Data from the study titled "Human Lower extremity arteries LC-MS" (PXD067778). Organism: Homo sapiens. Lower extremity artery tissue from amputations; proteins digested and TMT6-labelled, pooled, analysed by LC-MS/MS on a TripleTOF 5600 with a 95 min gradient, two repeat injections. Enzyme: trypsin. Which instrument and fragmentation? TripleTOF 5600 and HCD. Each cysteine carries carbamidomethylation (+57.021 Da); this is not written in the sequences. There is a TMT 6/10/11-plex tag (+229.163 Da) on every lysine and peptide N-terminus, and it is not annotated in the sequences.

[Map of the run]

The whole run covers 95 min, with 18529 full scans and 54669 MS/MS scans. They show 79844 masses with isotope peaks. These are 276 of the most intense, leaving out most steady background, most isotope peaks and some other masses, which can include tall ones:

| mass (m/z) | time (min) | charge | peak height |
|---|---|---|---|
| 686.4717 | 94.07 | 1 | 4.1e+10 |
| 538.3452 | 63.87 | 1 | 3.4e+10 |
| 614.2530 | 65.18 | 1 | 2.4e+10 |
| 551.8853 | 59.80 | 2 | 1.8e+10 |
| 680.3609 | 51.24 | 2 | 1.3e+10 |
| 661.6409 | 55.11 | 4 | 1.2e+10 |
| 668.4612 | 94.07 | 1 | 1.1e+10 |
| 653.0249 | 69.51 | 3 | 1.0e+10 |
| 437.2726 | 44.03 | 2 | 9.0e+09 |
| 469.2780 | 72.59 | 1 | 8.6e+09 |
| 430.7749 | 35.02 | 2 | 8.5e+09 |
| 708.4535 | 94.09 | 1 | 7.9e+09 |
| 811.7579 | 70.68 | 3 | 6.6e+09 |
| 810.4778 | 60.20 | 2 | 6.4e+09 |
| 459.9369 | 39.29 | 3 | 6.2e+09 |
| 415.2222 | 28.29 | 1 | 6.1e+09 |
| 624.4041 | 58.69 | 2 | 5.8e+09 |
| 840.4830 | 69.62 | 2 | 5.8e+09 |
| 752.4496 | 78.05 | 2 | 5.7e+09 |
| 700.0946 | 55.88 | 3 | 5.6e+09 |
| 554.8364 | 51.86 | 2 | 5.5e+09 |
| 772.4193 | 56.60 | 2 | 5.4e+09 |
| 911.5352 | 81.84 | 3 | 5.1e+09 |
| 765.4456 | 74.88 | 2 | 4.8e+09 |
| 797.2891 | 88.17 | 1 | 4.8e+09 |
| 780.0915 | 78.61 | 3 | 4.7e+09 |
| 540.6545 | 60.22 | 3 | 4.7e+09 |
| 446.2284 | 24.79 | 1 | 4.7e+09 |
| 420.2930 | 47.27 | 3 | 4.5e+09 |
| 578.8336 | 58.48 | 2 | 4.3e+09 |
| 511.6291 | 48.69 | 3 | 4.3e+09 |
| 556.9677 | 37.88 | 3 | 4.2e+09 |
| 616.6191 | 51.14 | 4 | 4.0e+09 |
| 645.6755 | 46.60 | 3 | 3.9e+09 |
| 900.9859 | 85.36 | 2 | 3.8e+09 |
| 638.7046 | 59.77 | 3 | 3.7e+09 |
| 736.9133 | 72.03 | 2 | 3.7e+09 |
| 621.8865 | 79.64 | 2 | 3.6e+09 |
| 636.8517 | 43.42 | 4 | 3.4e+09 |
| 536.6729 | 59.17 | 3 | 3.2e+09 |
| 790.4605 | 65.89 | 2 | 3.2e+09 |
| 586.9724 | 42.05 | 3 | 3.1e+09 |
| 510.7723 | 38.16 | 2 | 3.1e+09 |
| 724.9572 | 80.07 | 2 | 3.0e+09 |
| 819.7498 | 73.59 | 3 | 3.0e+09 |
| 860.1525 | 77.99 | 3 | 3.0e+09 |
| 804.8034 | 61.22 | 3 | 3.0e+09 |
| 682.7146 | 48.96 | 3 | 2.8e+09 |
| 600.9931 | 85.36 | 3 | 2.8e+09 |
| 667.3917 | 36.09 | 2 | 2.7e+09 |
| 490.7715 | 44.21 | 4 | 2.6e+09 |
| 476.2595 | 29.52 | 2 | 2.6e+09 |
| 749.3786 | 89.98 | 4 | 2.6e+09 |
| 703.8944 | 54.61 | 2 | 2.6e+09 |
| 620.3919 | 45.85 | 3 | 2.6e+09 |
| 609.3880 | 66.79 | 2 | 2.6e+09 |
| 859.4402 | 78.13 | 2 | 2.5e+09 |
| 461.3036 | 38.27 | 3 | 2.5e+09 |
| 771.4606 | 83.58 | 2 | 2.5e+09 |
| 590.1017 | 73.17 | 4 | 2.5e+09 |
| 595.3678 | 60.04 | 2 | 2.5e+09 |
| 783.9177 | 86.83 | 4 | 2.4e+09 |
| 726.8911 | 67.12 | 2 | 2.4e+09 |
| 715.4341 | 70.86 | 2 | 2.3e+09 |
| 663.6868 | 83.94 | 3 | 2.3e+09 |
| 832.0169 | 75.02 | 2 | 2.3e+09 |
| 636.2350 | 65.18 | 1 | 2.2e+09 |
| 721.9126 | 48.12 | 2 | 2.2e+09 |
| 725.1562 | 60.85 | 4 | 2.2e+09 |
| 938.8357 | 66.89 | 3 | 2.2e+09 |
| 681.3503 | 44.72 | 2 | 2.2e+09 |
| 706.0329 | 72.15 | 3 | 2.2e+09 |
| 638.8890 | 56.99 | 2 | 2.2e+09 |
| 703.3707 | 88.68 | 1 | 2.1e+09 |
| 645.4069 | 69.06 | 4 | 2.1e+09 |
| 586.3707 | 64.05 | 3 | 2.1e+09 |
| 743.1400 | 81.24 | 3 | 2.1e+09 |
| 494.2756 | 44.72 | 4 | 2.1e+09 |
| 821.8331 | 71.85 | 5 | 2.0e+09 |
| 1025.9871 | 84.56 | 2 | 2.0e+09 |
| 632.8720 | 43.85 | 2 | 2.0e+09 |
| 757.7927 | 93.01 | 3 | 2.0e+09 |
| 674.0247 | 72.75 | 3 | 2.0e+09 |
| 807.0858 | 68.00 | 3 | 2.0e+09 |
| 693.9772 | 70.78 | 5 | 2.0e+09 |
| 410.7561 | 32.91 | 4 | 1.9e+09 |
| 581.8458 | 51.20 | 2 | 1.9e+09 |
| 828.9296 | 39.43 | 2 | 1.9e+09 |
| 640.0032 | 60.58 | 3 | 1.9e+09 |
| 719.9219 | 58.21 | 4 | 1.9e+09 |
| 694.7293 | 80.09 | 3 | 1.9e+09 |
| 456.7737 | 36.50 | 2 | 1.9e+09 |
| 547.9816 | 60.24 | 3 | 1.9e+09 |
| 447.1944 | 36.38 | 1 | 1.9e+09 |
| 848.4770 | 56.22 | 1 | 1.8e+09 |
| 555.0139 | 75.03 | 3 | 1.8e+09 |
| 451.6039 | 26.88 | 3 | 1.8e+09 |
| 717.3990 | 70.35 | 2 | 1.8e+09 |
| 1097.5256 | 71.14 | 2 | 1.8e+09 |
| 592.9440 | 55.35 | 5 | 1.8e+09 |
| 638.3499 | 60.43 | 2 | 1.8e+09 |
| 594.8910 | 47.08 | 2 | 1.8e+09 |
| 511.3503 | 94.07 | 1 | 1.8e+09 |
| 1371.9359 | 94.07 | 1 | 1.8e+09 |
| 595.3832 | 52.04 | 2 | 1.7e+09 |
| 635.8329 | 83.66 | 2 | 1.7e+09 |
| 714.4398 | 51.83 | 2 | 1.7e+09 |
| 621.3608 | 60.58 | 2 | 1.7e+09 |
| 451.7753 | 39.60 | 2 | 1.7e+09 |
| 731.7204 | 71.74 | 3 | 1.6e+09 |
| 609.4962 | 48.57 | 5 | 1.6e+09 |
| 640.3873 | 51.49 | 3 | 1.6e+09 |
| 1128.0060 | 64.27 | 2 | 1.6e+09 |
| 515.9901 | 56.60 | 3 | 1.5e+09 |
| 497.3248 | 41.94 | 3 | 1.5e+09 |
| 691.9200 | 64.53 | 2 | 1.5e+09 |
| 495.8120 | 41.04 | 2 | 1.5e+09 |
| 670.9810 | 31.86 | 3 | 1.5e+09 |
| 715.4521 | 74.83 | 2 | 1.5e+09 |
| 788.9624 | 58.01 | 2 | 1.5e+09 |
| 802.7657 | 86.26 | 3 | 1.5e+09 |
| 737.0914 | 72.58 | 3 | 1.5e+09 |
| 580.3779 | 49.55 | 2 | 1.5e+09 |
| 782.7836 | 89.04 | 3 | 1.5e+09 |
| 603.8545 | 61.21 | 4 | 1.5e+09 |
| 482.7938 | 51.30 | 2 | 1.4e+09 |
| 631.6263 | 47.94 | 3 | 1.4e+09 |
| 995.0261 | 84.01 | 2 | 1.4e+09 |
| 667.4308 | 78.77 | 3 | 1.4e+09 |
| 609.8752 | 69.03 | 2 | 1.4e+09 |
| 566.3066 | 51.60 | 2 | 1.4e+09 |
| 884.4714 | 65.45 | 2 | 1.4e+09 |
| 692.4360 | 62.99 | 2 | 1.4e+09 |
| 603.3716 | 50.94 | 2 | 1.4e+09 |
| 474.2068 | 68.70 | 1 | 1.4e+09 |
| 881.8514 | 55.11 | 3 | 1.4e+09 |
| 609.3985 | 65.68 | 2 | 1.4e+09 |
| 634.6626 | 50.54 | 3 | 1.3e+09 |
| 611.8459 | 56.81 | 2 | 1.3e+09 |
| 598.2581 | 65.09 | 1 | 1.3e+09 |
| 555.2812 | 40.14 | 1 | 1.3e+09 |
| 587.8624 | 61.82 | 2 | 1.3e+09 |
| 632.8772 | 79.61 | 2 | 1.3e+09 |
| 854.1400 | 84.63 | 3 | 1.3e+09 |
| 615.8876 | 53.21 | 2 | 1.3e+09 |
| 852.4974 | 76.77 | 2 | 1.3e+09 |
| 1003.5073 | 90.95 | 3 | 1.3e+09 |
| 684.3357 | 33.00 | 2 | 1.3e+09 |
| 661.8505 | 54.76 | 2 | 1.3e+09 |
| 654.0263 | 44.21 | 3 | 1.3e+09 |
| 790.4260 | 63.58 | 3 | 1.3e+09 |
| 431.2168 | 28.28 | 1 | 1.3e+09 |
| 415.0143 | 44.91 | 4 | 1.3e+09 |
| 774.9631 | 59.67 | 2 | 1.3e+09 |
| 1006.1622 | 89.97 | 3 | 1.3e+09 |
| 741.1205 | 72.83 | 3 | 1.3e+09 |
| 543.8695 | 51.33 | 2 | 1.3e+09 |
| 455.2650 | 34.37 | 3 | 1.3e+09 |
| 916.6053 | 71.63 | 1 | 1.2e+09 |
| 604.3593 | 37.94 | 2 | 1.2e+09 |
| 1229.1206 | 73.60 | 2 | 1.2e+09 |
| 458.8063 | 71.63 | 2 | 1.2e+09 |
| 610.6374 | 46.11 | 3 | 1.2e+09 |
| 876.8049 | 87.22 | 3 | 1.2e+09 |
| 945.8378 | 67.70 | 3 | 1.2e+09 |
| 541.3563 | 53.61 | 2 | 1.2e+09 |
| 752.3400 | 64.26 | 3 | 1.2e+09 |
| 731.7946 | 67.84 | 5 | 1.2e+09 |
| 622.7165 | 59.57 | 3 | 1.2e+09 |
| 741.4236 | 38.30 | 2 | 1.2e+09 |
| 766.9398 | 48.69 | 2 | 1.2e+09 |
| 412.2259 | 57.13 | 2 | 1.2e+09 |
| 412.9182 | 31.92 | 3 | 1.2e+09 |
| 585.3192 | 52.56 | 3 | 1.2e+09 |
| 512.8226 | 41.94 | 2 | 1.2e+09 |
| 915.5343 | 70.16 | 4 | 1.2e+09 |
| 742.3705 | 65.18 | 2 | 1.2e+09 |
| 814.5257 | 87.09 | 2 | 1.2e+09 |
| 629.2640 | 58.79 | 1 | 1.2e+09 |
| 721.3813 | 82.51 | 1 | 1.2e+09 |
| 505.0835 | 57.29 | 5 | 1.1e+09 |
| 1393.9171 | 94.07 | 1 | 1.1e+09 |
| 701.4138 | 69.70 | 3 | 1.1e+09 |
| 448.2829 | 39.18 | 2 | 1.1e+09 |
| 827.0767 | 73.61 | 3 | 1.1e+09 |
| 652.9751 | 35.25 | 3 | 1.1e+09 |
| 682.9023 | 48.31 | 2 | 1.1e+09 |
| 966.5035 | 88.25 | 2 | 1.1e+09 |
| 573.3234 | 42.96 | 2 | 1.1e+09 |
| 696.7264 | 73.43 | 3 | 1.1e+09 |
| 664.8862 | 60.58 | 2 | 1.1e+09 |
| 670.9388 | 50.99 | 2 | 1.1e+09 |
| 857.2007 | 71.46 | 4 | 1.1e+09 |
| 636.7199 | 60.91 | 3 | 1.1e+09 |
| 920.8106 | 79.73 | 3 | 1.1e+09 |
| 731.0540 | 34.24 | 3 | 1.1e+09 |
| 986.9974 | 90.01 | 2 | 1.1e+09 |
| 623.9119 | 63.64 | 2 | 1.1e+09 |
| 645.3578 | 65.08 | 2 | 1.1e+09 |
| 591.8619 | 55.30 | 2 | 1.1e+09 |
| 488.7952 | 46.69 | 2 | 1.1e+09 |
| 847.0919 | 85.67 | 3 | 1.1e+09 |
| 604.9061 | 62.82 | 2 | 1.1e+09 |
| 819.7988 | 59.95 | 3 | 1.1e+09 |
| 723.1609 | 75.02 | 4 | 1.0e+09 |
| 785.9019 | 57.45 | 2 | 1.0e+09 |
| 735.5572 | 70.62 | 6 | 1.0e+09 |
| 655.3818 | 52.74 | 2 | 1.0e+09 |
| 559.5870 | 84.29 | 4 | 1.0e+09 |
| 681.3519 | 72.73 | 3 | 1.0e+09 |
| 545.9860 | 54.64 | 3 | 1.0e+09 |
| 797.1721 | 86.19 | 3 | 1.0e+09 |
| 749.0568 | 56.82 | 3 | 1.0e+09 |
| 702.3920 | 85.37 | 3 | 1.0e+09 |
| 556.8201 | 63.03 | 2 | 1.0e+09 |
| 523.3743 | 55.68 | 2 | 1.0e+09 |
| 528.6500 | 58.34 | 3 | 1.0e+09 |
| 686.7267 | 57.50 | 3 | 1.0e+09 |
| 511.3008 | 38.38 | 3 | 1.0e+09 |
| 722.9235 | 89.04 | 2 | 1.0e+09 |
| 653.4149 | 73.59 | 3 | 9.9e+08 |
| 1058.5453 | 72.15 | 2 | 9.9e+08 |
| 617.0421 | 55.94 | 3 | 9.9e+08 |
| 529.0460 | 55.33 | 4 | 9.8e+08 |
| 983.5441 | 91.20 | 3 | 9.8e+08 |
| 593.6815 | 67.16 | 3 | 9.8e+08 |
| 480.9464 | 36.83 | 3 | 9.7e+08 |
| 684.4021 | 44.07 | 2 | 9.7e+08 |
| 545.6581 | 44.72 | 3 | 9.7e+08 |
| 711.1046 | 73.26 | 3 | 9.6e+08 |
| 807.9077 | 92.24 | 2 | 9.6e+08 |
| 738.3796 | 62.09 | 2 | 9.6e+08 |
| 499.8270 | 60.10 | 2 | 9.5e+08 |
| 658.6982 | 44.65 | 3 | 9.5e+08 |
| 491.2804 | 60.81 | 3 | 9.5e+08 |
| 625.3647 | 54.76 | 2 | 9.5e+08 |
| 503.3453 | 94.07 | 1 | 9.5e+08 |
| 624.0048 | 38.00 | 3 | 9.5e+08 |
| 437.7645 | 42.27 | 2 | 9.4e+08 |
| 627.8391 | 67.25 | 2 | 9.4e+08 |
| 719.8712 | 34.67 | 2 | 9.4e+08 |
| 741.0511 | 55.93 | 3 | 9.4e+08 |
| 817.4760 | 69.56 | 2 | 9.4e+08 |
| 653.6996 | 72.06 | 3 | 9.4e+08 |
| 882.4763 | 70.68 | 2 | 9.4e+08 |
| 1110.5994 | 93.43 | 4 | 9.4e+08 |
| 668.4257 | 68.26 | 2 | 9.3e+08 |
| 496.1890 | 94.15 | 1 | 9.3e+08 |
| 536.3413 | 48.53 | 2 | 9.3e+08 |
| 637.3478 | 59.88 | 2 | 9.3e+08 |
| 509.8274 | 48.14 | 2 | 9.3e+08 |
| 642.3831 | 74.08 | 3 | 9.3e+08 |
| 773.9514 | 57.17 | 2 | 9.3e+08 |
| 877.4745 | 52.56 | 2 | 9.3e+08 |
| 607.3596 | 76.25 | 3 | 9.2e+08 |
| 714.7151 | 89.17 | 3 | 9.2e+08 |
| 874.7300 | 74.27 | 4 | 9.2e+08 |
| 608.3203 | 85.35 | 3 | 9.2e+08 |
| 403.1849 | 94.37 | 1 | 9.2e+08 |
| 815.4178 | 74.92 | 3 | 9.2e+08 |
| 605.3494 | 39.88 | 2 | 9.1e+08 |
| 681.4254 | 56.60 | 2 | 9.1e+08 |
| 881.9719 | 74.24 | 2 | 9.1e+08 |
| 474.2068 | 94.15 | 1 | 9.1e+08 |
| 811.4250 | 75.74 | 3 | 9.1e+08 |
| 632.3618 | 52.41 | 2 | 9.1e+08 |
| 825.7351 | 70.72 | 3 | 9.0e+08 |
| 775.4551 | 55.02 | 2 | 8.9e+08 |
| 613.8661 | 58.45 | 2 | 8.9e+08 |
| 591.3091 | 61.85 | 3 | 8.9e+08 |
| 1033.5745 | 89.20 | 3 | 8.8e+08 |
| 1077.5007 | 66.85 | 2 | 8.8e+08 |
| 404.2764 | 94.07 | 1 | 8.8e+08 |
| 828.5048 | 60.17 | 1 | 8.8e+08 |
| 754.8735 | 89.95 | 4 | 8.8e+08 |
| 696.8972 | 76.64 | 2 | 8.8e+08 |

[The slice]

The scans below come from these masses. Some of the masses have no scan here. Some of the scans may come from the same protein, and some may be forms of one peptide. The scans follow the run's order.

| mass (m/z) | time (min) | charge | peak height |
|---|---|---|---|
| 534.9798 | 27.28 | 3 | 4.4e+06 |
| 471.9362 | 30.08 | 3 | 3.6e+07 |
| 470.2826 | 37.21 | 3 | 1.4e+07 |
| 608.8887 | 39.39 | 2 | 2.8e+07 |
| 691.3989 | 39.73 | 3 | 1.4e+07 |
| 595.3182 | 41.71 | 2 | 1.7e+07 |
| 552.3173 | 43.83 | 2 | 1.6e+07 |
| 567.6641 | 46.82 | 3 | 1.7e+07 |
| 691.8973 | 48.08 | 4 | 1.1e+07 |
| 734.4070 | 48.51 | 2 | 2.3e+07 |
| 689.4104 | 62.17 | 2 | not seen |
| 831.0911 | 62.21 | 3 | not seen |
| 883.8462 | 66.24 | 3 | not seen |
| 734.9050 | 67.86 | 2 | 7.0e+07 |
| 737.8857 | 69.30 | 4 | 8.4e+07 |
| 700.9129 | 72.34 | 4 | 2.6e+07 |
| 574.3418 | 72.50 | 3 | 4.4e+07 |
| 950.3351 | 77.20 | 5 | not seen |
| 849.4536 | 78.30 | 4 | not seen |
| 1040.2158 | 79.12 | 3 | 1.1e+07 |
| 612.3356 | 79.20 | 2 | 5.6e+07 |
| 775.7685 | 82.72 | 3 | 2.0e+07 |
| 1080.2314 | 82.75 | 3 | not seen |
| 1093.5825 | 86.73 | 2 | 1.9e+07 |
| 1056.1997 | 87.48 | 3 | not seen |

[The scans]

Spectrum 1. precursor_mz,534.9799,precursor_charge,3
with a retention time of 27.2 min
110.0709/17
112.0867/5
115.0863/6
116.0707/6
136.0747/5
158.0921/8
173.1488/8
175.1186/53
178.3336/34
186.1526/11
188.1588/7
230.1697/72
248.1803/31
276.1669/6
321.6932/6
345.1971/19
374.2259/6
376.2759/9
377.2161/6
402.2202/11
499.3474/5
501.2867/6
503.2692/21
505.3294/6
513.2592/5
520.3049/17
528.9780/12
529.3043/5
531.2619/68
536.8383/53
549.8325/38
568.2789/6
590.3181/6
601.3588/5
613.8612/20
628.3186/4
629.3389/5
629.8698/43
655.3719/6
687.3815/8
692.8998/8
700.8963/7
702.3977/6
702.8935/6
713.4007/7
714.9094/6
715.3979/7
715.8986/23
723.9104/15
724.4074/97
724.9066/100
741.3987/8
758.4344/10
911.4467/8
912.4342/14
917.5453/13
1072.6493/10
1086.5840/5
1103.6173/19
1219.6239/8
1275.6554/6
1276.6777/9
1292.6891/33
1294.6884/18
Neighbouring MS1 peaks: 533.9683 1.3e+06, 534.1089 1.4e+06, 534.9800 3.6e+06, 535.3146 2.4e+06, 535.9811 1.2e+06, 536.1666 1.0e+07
Assignment: DGEPLKQTTR
Confidence in the match: 0.99
Interpreted peaks:
  112.0867 R-NH3 immonium
  158.0921 y1-NH3
  175.1186 y1
  230.1697 tag ion
  276.1669 y2
  345.1971 b1
  374.2259 a2
  377.2161 y3
  402.2202 b2
  503.2692 a3
  528.9780 p-H2O 3+
  529.3043 p-NH3 3+
  531.2619 b3
  536.8383 y7 2+
  549.8325 b6 2+
  601.3588 y8 2+
  613.8612 b7 2+
  628.3186 b4
  629.8698 y9 2+
  713.4007 a5
  714.9094 b9 2+
  741.3987 b5

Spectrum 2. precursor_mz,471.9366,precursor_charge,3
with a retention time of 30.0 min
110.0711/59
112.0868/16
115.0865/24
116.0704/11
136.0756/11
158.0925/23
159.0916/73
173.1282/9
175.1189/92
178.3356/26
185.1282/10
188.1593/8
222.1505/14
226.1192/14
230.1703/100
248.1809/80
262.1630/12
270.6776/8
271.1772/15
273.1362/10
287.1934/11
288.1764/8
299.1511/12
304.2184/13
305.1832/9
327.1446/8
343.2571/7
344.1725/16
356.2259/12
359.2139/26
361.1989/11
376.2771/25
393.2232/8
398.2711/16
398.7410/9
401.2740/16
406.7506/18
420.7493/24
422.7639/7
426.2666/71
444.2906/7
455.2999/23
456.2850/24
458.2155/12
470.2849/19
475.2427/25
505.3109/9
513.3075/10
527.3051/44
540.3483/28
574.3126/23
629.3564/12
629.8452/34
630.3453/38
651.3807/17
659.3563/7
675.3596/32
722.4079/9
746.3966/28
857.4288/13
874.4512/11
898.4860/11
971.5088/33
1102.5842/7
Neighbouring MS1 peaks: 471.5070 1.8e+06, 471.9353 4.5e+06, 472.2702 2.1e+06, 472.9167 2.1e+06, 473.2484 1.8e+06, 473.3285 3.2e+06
Assignment: GRPQATVNWR
Confidence in the match: 0.99
Interpreted peaks:
  112.0868 R-NH3 immonium
  158.0925 y1-NH3
  159.0916 W immonium
  175.1189 y1
  222.1505 b2 2+
  226.1192 internal PQ
  230.1703 tag ion
  262.1630 b3-NH3 2+
  270.6776 b3 2+
  287.1934 b1
  344.1725 y2-NH3
  361.1989 y2
  420.7493 b6 2+
  426.2666 b2-NH3
  458.2155 y3-NH3
  470.2849 b7 2+
  475.2427 y3
  527.3051 b8 2+
  540.3483 b3
  574.3126 y4
  651.3807 b4-NH3
  675.3596 y5
  746.3966 y6
  857.4288 y7-NH3
  874.4512 y7
  971.5088 y8

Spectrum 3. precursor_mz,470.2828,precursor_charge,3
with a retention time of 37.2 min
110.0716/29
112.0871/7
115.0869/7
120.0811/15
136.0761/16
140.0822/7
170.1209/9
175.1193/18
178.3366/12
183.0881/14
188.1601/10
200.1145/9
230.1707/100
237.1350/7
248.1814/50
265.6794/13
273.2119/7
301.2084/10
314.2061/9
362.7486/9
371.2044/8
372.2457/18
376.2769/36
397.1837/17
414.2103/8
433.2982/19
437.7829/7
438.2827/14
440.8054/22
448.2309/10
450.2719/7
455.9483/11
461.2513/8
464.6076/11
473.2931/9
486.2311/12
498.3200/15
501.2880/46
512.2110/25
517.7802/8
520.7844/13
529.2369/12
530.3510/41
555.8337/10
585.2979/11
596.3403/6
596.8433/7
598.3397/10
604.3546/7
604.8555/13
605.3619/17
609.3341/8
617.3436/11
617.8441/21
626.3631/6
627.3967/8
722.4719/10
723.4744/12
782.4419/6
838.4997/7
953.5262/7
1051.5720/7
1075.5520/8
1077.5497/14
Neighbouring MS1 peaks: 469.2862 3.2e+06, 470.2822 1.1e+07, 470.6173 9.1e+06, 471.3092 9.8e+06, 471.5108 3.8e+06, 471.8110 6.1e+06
Assignment: AAEPPSPPGK
Confidence in the match: 0.90
Interpreted peaks:
  230.1707 tag ion
  265.6794 y3 2+
  273.2119 a1
  301.2084 b1
  314.2061 y4 2+
  372.2457 b2
  376.2769 y1
  433.2982 y2
  464.6076 p-NH3 3+
  473.2931 a3
  501.2880 b3
  530.3510 y3
  598.3397 b4

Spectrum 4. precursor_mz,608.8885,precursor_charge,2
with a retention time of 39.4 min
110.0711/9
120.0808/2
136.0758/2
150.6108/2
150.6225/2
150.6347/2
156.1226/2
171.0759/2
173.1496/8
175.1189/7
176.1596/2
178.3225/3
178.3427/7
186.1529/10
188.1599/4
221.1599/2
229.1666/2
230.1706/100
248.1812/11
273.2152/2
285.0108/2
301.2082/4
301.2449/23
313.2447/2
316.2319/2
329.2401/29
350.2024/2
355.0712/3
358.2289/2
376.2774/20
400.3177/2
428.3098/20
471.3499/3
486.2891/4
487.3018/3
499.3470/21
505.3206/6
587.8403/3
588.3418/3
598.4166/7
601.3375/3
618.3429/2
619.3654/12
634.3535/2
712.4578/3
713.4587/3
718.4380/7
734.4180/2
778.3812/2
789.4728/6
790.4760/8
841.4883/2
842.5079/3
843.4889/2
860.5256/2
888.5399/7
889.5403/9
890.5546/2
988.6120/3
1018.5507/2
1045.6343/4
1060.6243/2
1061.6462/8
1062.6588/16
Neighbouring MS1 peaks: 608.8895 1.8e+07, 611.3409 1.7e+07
Assignment: VVAVNEK
Confidence in the match: 0.99
Interpreted peaks:
  230.1706 tag ion
  301.2449 a1
  329.2401 b1
  376.2774 y1
  400.3177 a2
  428.3098 b2
  471.3499 a3
  499.3470 b3
  505.3206 y2
  598.4166 b4
  619.3654 y3
  712.4578 b5
  718.4380 y4
  789.4728 y5
  888.5399 y6

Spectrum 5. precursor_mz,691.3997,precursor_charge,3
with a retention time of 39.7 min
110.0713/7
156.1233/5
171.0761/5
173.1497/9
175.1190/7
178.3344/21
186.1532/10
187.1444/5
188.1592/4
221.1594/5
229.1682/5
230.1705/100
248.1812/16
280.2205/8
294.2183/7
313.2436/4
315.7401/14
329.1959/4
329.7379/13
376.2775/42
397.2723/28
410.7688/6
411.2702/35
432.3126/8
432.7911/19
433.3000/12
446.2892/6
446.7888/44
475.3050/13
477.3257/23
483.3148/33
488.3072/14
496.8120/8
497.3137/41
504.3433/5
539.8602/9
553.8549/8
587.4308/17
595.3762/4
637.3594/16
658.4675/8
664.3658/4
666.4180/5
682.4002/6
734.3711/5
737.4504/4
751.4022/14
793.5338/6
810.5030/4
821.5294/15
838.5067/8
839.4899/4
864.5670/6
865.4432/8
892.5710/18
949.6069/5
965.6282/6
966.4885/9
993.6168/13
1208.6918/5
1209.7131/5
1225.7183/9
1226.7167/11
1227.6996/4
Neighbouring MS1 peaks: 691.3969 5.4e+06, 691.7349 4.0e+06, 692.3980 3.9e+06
Assignment: KAYATITNNCTK
Confidence in the match: 0.99
Interpreted peaks:
  230.1705 tag ion
  294.2183 b1 2+
  329.7379 b2 2+
  376.2775 y1
  411.2702 b3 2+
  446.7888 b4 2+
  477.3257 y2
  488.3072 b5-H2O 2+
  497.3137 b5 2+
  553.8549 b6 2+
  587.4308 b1
  595.3762 b7-H2O 2+
  637.3594 y3
  658.4675 b2
  734.3711 y4-NH3
  751.4022 y4
  793.5338 a3
  821.5294 b3
  865.4432 y5
  892.5710 b4
  965.6282 a5
  966.4885 y6
  993.6168 b5

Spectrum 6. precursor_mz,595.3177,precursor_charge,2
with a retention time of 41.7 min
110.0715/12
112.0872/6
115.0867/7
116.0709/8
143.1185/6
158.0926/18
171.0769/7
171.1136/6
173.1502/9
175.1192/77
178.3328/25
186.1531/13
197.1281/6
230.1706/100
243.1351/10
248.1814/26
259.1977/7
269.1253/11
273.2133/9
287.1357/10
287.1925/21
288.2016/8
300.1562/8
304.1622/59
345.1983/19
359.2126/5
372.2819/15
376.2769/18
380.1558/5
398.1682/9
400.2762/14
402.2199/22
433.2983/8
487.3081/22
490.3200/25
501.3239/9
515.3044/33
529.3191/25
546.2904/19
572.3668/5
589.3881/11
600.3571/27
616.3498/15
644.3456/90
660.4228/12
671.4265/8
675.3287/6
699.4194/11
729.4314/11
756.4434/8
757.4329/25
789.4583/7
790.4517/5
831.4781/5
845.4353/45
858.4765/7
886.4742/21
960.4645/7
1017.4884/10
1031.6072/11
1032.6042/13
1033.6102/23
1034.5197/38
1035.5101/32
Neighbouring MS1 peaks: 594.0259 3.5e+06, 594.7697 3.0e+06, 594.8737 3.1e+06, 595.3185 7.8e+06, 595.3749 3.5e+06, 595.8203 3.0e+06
Assignment: DGIEIEER
Confidence in the match: 0.99
Interpreted peaks:
  112.0872 R-NH3 immonium
  158.0926 y1-NH3
  175.1192 y1
  230.1706 tag ion
  287.1357 y2-NH3
  300.1562 internal GIE
  304.1622 y2
  345.1983 b1
  402.2199 b2
  487.3081 a3
  515.3044 b3
  546.2904 y4
  616.3498 a4
  644.3456 b4
  675.3287 y5
  729.4314 a5
  757.4329 b5
  845.4353 y7
  858.4765 a6
  886.4742 b6
Likely interfering peptide: GIEAVGGK [z=2] - y1 376.2769, b2 400.2762, y2 433.2983, y3 490.3200, b3 529.3191, y4 589.3881, b4 600.3571, y5 660.4228, b6 756.4434

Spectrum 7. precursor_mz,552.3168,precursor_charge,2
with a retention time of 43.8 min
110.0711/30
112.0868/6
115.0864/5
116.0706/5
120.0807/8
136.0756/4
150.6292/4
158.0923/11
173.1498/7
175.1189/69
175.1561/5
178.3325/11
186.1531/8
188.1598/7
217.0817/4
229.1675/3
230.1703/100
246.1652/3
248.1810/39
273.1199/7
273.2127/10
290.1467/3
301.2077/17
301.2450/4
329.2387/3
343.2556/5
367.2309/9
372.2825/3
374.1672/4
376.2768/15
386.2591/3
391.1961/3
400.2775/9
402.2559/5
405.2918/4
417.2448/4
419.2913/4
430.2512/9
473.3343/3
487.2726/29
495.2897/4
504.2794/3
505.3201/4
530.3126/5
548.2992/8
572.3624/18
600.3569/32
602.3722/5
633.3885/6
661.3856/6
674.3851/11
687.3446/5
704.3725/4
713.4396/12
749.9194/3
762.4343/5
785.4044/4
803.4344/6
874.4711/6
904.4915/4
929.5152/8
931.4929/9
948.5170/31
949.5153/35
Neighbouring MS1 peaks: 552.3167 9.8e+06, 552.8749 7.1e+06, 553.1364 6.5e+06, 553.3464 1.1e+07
Assignment: AEGILTDR
Confidence in the match: 0.99
Interpreted peaks:
  112.0868 R-NH3 immonium
  158.0923 y1-NH3
  175.1189 y1
  230.1703 tag ion
  273.1199 y2-NH3
  273.2127 a1
  290.1467 y2
  301.2077 b1
  374.1672 y3-NH3
  391.1961 y3
  402.2559 a2
  430.2512 b2
  487.2726 b3
  504.2794 y4
  572.3624 a4
  600.3569 b4
  674.3851 y6
  713.4396 b5
  803.4344 y7
  929.5152 b7

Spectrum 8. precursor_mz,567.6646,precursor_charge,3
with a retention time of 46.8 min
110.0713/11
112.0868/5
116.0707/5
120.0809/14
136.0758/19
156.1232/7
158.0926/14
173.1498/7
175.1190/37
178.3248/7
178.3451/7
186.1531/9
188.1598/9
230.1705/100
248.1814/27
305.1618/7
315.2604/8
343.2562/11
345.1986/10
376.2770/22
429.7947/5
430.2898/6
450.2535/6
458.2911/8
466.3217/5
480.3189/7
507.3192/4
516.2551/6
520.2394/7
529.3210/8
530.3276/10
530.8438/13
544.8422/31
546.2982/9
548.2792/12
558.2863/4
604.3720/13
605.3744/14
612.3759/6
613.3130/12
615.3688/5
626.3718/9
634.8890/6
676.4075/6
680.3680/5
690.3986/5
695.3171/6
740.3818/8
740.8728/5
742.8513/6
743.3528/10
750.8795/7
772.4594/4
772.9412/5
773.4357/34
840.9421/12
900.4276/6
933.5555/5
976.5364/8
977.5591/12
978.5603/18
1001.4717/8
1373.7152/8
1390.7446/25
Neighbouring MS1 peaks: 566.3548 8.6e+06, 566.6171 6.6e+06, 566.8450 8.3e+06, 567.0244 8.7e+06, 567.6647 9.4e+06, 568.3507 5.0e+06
Assignment: LKTGTEYQFR
Confidence in the match: 0.99
Interpreted peaks:
  112.0868 R-NH3 immonium
  120.0809 F immonium
  136.0758 Y immonium
  158.0926 y1-NH3
  175.1190 y1
  230.1705 tag ion
  305.1618 y2-NH3
  315.2604 a1
  343.2562 b1
  429.7947 b4 2+
  450.2535 y3
  480.3189 b5 2+
  544.8422 b6 2+
  613.3130 y4
  626.3718 b7 2+
  690.3986 b8 2+
  900.4276 y7
  1001.4717 y8

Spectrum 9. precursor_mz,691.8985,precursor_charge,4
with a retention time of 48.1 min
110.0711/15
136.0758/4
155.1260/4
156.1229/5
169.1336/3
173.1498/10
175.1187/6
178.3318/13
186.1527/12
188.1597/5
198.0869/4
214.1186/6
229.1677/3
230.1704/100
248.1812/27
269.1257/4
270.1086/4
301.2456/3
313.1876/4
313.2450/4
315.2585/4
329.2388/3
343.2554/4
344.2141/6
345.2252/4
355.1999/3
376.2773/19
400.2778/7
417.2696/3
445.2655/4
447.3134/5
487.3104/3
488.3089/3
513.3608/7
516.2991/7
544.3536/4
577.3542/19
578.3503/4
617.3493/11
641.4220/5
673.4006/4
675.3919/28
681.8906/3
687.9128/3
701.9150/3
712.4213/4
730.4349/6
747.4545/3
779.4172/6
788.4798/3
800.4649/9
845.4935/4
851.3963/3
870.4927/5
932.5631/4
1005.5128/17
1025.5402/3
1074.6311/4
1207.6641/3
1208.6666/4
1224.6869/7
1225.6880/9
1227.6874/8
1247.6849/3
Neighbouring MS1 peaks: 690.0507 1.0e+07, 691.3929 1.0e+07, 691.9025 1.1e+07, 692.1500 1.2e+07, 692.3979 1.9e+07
Assignment: NTATIKWEKPESDGGSK
Confidence in the match: 0.99
Interpreted peaks:
  230.1704 tag ion
  344.2141 b1
  376.2773 y1
  417.2696 a2
  445.2655 b2
  488.3089 a3
  516.2991 b3
  544.3536 b6 2+
  577.3542 y4
  617.3493 b4
  681.8906 y9 2+
  701.9150 b8 2+
  712.4213 b5-H2O
  730.4349 b5
  779.4172 y6
  1005.5128 y8
  1074.6311 y13 2+

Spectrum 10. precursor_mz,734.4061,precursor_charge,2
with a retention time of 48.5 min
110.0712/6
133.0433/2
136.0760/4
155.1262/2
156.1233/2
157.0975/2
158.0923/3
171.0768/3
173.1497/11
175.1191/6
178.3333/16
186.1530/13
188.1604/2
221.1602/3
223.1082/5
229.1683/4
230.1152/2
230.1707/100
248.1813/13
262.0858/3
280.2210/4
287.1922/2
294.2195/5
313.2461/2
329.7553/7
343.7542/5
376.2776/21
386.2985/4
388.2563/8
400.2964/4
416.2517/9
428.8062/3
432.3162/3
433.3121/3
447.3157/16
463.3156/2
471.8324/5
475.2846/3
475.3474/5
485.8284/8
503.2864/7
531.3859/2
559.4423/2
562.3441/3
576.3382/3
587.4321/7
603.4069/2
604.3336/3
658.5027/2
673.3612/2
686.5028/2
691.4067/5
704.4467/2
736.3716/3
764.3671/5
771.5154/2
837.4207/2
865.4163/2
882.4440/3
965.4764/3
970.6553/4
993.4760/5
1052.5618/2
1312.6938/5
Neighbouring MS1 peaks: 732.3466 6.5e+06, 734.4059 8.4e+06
Assignment: WSTCTQVK
Confidence in the match: 0.99
Interpreted peaks:
  133.0433 C(cam) immonium
  230.1707 tag ion
  376.2776 y1
  388.2563 a1
  416.2517 b1
  475.2846 a2
  475.3474 y2
  503.2864 b2
  576.3382 a3
  603.4069 y3
  604.3336 b3
  704.4467 y4
  736.3716 a4
  764.3671 b4
  837.4207 a5
  865.4163 b5
  965.4764 a6
  993.4760 b6
  1052.5618 y7

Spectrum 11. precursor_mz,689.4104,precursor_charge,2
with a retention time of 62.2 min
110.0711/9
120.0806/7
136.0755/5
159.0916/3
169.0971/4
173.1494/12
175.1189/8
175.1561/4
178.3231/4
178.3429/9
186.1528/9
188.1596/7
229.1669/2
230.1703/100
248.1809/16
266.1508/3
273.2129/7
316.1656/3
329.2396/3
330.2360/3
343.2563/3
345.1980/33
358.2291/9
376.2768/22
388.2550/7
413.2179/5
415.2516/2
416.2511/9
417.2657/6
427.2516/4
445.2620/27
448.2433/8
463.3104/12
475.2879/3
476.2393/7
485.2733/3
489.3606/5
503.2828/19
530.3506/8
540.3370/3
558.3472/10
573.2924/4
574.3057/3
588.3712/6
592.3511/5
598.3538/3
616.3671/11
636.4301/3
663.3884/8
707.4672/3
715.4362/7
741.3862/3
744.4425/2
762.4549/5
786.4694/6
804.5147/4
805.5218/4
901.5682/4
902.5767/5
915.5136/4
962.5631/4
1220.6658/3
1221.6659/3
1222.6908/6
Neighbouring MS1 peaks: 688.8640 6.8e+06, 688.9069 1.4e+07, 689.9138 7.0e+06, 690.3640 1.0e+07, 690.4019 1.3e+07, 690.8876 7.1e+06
Assignment: WSIVAESK
Confidence in the match: 0.99
Interpreted peaks:
  159.0916 W immonium
  230.1703 tag ion
  376.2768 y1
  388.2550 a1
  416.2511 b1
  463.3104 y2
  475.2879 a2
  485.2733 b2-H2O
  503.2828 b2
  588.3712 a3
  592.3511 y3
  598.3538 b3-H2O
  616.3671 b3
  663.3884 y4
  715.4362 b4
  744.4425 y5-H2O
  762.4549 y5
  786.4694 b5
  915.5136 b6
Likely interfering peptide: DMPPAFIK [z=2] - b2 476.2393, y2 489.3606, b3 573.2924, y3 636.4301, y4 707.4672, b5 741.3862, y5 804.5147, y6 901.5682

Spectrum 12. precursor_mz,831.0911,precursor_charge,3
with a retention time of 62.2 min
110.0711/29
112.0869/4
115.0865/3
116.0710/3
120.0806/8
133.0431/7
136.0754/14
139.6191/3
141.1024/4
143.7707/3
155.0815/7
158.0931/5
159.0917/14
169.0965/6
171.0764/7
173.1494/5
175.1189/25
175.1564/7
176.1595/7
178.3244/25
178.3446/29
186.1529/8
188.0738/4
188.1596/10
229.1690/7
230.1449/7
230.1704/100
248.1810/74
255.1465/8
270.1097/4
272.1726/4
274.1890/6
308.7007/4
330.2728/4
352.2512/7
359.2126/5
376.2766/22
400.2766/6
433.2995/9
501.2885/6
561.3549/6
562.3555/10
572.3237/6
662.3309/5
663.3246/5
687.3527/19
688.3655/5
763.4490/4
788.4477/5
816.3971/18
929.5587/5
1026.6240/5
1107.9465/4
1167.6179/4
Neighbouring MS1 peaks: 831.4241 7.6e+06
Assignment: EAAADEWTTCTPPTGLQGK
Confidence in the match: 0.99
Interpreted peaks:
  133.0431 C(cam) immonium
  159.0917 W immonium
  230.1704 tag ion
  359.2126 b1
  376.2766 y1
  433.2995 y2
  501.2885 b3
  561.3549 y3
  572.3237 b4
  687.3527 b5
  816.3971 b6
  929.5587 y7
  1026.6240 y8

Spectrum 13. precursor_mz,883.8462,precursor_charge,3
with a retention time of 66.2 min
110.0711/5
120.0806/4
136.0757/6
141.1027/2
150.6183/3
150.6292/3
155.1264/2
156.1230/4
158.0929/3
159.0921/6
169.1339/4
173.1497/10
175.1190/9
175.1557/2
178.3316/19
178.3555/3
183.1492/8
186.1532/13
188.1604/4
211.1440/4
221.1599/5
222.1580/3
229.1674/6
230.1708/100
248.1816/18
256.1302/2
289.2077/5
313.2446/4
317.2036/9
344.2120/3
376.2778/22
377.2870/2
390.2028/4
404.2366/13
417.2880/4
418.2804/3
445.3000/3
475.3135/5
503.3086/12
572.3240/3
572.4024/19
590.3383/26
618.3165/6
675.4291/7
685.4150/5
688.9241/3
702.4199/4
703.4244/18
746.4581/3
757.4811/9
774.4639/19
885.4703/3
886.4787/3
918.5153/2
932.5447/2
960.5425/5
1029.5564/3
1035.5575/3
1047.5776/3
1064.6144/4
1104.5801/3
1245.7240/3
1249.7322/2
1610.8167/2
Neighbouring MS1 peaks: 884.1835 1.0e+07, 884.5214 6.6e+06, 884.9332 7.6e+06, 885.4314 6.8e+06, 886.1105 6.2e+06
Assignment: SSVSLAWSKPIYDGGAPVK
Confidence in the match: 0.99
Interpreted peaks:
  136.0757 Y immonium
  159.0921 W immonium
  230.1708 tag ion
  289.2077 a1
  317.2036 b1
  376.2778 y1
  404.2366 b2
  475.3135 a3
  503.3086 b3
  572.3240 b4-H2O
  572.4024 y3
  590.3383 b4
  675.4291 a5
  685.4150 b5-H2O
  702.4199 internal AWSK
  703.4244 b5
  757.4811 y6
  774.4639 b6
  932.5447 a7
  960.5425 b7
  1029.5564 b8-H2O
  1047.5776 b8
  1245.7240 y10

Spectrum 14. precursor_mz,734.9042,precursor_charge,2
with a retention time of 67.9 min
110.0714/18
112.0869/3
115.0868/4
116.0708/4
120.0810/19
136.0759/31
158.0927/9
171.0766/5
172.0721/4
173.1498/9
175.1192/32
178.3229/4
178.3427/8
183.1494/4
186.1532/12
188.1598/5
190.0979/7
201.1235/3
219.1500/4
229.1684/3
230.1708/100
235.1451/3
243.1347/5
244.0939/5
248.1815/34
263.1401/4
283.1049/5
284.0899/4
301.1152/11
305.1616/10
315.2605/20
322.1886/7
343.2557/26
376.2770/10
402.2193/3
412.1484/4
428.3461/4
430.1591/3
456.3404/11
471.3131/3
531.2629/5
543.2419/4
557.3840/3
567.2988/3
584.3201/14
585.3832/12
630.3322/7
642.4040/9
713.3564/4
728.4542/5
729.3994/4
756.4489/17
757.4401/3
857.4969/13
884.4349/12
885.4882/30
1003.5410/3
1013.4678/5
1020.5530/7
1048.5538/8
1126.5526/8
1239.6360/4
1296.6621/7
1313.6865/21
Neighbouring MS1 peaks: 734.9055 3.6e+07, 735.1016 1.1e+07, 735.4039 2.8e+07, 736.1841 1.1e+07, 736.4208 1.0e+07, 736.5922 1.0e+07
Assignment: LLEGNEYVFR
Confidence in the match: 0.99
Interpreted peaks:
  112.0869 R-NH3 immonium
  120.0810 F immonium
  136.0759 Y immonium
  158.0927 y1-NH3
  172.0721 internal GN
  175.1192 y1
  230.1708 tag ion
  235.1451 internal YV-CO
  243.1347 internal LE
  244.0939 internal NE
  263.1401 internal YV
  283.1049 internal EGN-H2O
  301.1152 internal EGN
  305.1616 y2-NH3
  315.2605 a1
  322.1886 y2
  343.2557 b1
  428.3461 a2
  430.1591 internal EGNE
  456.3404 b2
  557.3840 a3
  567.2988 y4-NH3
  584.3201 y4
  585.3832 b3
  642.4040 b4
  713.3564 y5
  728.4542 a5
  756.4489 b5
  857.4969 a6
  884.4349 y7
  885.4882 b6
  1013.4678 y8
  1020.5530 a7
  1048.5538 b7
  1126.5526 y9

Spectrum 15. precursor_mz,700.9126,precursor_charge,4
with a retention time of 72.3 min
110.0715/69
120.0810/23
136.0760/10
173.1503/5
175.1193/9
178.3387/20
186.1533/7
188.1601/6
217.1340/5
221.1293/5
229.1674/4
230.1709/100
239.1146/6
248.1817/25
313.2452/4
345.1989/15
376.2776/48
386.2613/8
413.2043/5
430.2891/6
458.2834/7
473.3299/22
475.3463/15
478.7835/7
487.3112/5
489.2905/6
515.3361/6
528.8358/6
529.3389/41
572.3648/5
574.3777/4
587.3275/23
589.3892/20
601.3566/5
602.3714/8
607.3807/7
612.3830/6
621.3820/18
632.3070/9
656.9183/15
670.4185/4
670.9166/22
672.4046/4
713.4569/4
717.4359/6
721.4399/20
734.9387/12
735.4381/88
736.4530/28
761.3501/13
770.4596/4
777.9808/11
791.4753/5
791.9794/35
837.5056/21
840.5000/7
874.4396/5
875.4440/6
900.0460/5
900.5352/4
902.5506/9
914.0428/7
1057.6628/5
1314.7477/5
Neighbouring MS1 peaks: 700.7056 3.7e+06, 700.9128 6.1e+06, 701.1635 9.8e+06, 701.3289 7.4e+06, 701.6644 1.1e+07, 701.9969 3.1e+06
Assignment: DIEIKPSVELPFHTFNVK
Confidence in the match: 0.99
Interpreted peaks:
  110.0715 H immonium
  120.0810 F immonium
  230.1709 tag ion
  239.1146 internal HT
  345.1989 b1
  376.2776 y1
  413.2043 internal PSVE
  430.2891 a2
  458.2834 b2
  475.3463 y2
  478.7835 y6-H2O 2+
  529.3389 b5 2+
  572.3648 y3-NH3
  587.3275 b3
  589.3892 y3
  621.3820 b7 2+
  670.9166 b8 2+
  735.4381 b9 2+
  736.4530 y4
  791.9794 b10 2+
  837.5056 y5
  840.5000 b11 2+
  914.0428 b12 2+
  1057.6628 b5
  1314.7477 y9-NH3

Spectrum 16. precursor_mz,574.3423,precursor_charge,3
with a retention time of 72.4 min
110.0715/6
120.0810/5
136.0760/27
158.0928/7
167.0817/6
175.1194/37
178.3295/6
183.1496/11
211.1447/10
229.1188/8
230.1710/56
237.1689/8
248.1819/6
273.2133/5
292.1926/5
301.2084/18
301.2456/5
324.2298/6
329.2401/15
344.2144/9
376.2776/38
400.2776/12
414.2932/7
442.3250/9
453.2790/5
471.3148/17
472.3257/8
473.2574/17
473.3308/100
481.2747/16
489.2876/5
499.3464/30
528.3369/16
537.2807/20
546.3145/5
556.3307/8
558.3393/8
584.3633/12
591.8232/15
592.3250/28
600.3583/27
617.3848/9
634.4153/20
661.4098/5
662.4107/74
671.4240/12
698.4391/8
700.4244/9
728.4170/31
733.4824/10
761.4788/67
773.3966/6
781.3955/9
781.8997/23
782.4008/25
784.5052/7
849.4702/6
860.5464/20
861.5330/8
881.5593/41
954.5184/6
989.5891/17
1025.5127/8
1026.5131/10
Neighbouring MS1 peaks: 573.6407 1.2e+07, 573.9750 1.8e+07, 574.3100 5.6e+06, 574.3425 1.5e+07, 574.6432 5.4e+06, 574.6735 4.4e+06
Assignment: VLGYVVEMQPK
Confidence in the match: 0.99
Interpreted peaks:
  136.0760 Y immonium
  230.1710 tag ion
  237.1689 y2 2+
  301.2456 a1
  329.2401 b1
  376.2776 y1
  442.3250 b2
  473.3308 y2
  499.3464 b3
  584.3633 y3-NH3
  634.4153 a4
  662.4107 b4
  733.4824 a5
  761.4788 b5
  860.5464 b6
  989.5891 b7

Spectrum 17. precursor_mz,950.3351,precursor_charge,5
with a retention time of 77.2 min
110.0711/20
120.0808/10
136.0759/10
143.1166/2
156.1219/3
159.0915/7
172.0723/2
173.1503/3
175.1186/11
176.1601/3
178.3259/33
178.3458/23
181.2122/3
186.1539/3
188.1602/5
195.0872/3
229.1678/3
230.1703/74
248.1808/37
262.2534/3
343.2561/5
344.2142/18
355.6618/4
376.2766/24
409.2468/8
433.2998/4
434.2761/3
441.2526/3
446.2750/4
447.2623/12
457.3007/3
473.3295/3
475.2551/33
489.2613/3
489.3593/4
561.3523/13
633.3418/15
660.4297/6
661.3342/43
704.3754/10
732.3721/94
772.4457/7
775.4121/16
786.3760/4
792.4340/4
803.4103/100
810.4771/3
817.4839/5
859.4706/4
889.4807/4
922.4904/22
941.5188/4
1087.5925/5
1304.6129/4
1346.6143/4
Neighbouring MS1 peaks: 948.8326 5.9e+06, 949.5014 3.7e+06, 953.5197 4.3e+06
Assignment: INVTDSLDLTTLSIKETHKDDGGQYGITVANVVGQK picked at isotope +1
Confidence in the match: 0.55
Interpreted peaks:
  110.0711 H immonium
  136.0759 Y immonium
  230.1703 tag ion
  343.2561 b1
  376.2766 y1
  457.3007 b2
  561.3523 y3
  660.4297 y4
  772.4457 b5
  859.4706 b6
  1087.5925 b8

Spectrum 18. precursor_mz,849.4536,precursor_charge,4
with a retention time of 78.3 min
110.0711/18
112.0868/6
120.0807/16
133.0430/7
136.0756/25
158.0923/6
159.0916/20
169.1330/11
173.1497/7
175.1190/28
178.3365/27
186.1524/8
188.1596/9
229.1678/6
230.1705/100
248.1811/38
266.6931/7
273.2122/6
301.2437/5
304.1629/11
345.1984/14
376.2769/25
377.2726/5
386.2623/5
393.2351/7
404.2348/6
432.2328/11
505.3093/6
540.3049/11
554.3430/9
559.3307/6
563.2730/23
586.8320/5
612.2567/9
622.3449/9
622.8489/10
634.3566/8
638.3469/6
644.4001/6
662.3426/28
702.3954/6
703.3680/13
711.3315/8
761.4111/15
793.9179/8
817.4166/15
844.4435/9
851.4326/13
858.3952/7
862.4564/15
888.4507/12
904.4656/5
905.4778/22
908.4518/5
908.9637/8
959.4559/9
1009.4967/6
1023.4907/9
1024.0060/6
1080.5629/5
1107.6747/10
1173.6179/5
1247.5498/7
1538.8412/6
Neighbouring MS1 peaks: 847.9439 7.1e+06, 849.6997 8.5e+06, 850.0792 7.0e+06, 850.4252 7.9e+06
Assignment: DSMVVTWARPVDDGGTEIEGYILEKR
Confidence in the match: 0.99
Interpreted peaks:
  112.0868 R-NH3 immonium
  136.0756 Y immonium
  158.0923 y1-NH3
  159.0916 W immonium
  175.1190 y1
  230.1705 tag ion
  266.6931 y2 2+
  345.1984 b1
  404.2348 a2
  432.2328 b2
  554.3430 y7 2+
  563.2730 b3
  638.3469 b9 2+
  644.4001 y3-NH3
  662.3426 b4
  761.4111 b5
  793.9179 b12 2+
  844.4435 b6-H2O
  851.4326 b13 2+
  862.4564 b6
  908.4518 b15 2+
  1023.4907 b17 2+
  1107.6747 y7

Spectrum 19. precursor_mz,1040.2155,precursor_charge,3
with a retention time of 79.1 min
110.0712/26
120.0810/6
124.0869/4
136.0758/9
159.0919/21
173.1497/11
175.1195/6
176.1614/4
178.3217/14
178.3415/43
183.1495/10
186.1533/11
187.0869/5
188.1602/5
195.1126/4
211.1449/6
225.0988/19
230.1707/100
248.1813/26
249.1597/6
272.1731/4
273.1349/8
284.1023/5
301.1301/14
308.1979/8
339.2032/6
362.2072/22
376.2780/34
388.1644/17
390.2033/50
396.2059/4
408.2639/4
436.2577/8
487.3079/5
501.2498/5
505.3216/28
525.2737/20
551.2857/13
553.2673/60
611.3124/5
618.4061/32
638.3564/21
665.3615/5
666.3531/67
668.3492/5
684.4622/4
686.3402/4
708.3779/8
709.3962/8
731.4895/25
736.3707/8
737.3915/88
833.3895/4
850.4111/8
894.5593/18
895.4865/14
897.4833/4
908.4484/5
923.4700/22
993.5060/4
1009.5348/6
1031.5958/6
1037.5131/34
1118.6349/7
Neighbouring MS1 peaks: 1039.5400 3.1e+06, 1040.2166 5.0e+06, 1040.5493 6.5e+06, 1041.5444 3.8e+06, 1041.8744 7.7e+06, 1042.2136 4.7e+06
Assignment: CYLAWNPPLQDGGANISHYIIEK picked at isotope +1
Confidence in the match: 0.95
Interpreted peaks:
  110.0712 H immonium
  136.0758 Y immonium
  159.0919 W immonium
  183.1495 internal PL-CO
  195.1126 internal PP
  211.1449 internal PL
  225.0988 internal SH
  230.1707 tag ion
  273.1349 internal WN-CO
  301.1301 internal WN
  308.1979 internal PPL
  339.2032 internal PLQ
  362.2072 a1
  376.2780 y1
  388.1644 internal SHY
  390.2033 b1
  436.2577 internal PPLQ
  487.3079 y2-H2O
  501.2498 internal ISHY
  505.3216 y2
  525.2737 a2
  551.2857 internal PPLQD
  553.2673 b2
  618.4061 y3
  638.3564 a3
  666.3531 b3
  709.3962 a4
  731.4895 y4
  737.3915 b4
  894.5593 y5
  923.4700 b5
  1037.5131 b6

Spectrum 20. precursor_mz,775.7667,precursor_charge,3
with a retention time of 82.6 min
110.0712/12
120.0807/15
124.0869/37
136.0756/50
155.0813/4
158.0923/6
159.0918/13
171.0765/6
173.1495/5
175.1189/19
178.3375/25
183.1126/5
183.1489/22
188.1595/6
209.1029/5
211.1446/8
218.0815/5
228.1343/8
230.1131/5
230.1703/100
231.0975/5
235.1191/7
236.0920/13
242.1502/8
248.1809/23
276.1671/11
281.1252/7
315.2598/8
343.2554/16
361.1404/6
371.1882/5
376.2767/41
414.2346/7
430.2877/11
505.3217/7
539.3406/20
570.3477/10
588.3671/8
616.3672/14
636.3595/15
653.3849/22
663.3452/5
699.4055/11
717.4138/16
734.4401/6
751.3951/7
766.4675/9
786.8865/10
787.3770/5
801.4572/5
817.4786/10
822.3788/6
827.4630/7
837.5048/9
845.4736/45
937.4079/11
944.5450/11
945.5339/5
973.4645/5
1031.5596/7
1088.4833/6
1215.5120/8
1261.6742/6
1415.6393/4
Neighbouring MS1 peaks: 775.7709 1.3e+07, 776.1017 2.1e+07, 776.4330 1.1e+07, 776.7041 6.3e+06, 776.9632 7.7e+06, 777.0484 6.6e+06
Assignment: LSWTQVSTEVQALNYK
Confidence in the match: 0.99
Interpreted peaks:
  136.0756 Y immonium
  159.0918 W immonium
  228.1343 internal QV
  230.1131 internal TQ
  230.1703 tag ion
  231.0975 internal TE
  315.2598 a1
  343.2554 b1
  376.2767 y1
  430.2877 b2
  539.3406 y2
  588.3671 a3
  616.3672 b3
  636.3595 y3-NH3
  653.3849 y3
  699.4055 b4-H2O
  717.4138 b4
  766.4675 y4
  817.4786 a5
  827.4630 b5-H2O
  837.5048 y5
  845.4736 b5
  944.5450 b6
  1261.6742 b9

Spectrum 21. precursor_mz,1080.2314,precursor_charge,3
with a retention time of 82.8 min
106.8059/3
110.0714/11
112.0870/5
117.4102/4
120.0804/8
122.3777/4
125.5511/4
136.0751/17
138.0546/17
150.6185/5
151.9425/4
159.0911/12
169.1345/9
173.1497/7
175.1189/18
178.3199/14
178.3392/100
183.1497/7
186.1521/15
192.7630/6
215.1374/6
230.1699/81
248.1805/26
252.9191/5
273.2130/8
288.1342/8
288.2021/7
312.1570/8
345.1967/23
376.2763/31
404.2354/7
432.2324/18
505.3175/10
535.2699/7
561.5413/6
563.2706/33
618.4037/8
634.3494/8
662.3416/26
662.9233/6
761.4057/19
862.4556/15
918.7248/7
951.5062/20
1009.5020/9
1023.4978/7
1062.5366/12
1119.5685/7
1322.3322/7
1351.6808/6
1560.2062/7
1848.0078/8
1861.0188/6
Compared with scan 18, this peptide measures about 156.11 Da lighter. Shared peaks include that scan's b1, b2, b3, b4, b5, b6 and b17 2+.
Assignment: DSMVVTWARPVDDGGTEIEGYILEK
Confidence in the match: 0.90
Interpreted peaks:
  112.0870 R-NH3 immonium
  136.0751 Y immonium
  159.0911 W immonium
  230.1699 tag ion
  312.1570 internal PVD
  345.1967 b1
  376.2763 y1
  404.2354 a2
  432.2324 b2
  505.3175 y2
  535.2699 a3
  563.2706 b3
  618.4037 y3
  662.3416 b4
  761.4057 b5
  862.4556 b6
  1023.4978 b17 2+
  1119.5685 b8

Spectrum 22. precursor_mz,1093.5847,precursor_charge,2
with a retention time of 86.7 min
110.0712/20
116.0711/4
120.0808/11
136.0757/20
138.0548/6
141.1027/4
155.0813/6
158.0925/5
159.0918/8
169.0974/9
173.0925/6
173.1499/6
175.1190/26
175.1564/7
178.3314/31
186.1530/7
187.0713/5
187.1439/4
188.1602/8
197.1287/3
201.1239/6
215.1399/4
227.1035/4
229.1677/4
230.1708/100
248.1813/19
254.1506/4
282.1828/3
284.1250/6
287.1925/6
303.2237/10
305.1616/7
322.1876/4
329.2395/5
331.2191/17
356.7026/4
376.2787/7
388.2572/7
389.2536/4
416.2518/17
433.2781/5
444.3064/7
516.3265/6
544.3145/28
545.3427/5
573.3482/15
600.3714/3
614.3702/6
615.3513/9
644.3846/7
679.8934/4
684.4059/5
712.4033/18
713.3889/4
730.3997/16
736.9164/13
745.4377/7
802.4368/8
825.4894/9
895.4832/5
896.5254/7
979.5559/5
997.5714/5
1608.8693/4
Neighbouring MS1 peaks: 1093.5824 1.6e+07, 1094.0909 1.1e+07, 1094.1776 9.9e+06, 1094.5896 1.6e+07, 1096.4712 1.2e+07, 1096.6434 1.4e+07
Assignment: TLEATISGLTAGEEYVFR
Confidence in the match: 0.90
Interpreted peaks:
  120.0808 F immonium
  136.0757 Y immonium
  158.0925 y1-NH3
  175.1190 y1
  230.1708 tag ion
  303.2237 a1
  305.1616 y2-NH3
  322.1876 y2
  331.2191 b1
  444.3064 b2
  545.3427 a3
  573.3482 b3
  644.3846 b4
  745.4377 b5

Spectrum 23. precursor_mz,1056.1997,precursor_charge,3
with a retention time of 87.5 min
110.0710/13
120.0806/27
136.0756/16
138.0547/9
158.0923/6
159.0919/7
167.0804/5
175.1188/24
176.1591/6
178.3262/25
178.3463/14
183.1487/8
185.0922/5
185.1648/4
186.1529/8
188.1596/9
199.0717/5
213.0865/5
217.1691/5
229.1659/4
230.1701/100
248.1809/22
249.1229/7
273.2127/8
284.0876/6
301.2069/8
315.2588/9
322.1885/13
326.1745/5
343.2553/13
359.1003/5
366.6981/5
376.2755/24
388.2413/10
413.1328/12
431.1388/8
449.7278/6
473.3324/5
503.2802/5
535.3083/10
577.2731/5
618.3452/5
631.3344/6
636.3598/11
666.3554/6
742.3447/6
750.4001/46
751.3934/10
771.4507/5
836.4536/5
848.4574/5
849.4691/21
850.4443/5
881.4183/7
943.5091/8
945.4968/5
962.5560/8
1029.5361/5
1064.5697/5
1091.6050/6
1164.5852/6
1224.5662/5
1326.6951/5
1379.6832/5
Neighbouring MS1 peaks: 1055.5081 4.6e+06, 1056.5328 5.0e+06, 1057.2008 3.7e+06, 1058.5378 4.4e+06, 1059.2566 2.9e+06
Assignment: ASFTNVLETEFTVSGLVEDQRYEFR
Confidence in the match: 0.90
Interpreted peaks:
  120.0806 F immonium
  136.0756 Y immonium
  158.0923 y1-NH3
  175.1188 y1
  230.1701 tag ion
  273.2127 a1
  301.2069 b1
  322.1885 y2
  388.2413 b2
  449.7278 y6 2+
  535.3083 b3
  577.2731 internal QRYE
  618.3452 b4-H2O
  636.3598 b4
  750.4001 b5
  849.4691 b6
  881.4183 y6-NH3
  962.5560 b7
  1091.6050 b8
  1224.5662 y9-NH3

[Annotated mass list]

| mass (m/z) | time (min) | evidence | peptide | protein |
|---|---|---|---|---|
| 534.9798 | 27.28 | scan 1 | DGEPLKQTTR | TTN |
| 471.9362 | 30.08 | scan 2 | GRPQATVNWR | TTN |
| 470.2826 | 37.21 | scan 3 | AAEPPSPPGK | TTN |
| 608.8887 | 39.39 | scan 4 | VVAVNEK | TTN |
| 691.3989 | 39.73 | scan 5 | KAYATITNNCTK | TTN |
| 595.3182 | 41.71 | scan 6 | DGIEIEER | TTN |
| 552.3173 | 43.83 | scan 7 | AEGILTDR | TTN |
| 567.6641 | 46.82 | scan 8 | LKTGTEYQFR | TTN |
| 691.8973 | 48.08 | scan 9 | NTATIKWEKPESDGGSK | TTN |
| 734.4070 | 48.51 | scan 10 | WSTCTQVK | TTN |
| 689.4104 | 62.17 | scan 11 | WSIVAESK | TTN |
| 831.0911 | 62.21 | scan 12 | EAAADEWTTCTPPTGLQGK | TTN |
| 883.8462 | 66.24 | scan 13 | SSVSLAWSKPIYDGGAPVK | TTN |
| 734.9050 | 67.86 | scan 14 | LLEGNEYVFR | TTN |
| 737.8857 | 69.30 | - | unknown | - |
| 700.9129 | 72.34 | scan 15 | DIEIKPSVELPFHTFNVK | TTN |
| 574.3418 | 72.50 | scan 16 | VLGYVVEMQPK | TTN |
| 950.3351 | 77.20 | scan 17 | INVTDSLDLTTLSIKETHKDDGGQYGITVANVVGQK picked at isotope +1 (uncertain) | TTN, if the peptide is right |
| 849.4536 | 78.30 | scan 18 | DSMVVTWARPVDDGGTEIEGYILEKR | TTN |
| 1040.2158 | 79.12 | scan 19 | CYLAWNPPLQDGGANISHYIIEK picked at isotope +1 | TTN |
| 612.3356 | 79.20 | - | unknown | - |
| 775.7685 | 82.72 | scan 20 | LSWTQVSTEVQALNYK | TTN |
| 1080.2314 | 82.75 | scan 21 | DSMVVTWARPVDDGGTEIEGYILEK | TTN |
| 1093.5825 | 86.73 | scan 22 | TLEATISGLTAGEEYVFR | TTN |
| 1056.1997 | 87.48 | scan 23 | ASFTNVLETEFTVSGLVEDQRYEFR | TTN |

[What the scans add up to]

- Scans 1, 2, 3, 4, 5, 6, 7, 8, 9, 10, 11, 12, 13, 14, 15, 16, 18, 19, 20, 21, 22 and 23: 22 peptides of Titin (TTN, Q8WZ42). These scans cover residues 24130-24136, 24314-24323, 24710-24719, 25136-25145, 25171-25181, 25186-25193, 25275-25284, 25579-25603, 25746-25768, 25774-25789, 25843-25868, 25944-25962, 25970-25988, 26071-26078, 26170-26181, 26237-26253, 26269-26294, 26317-26334, 26347-26356 and 26753-26760 of its 34350 residues. Scan 17 may belong here too.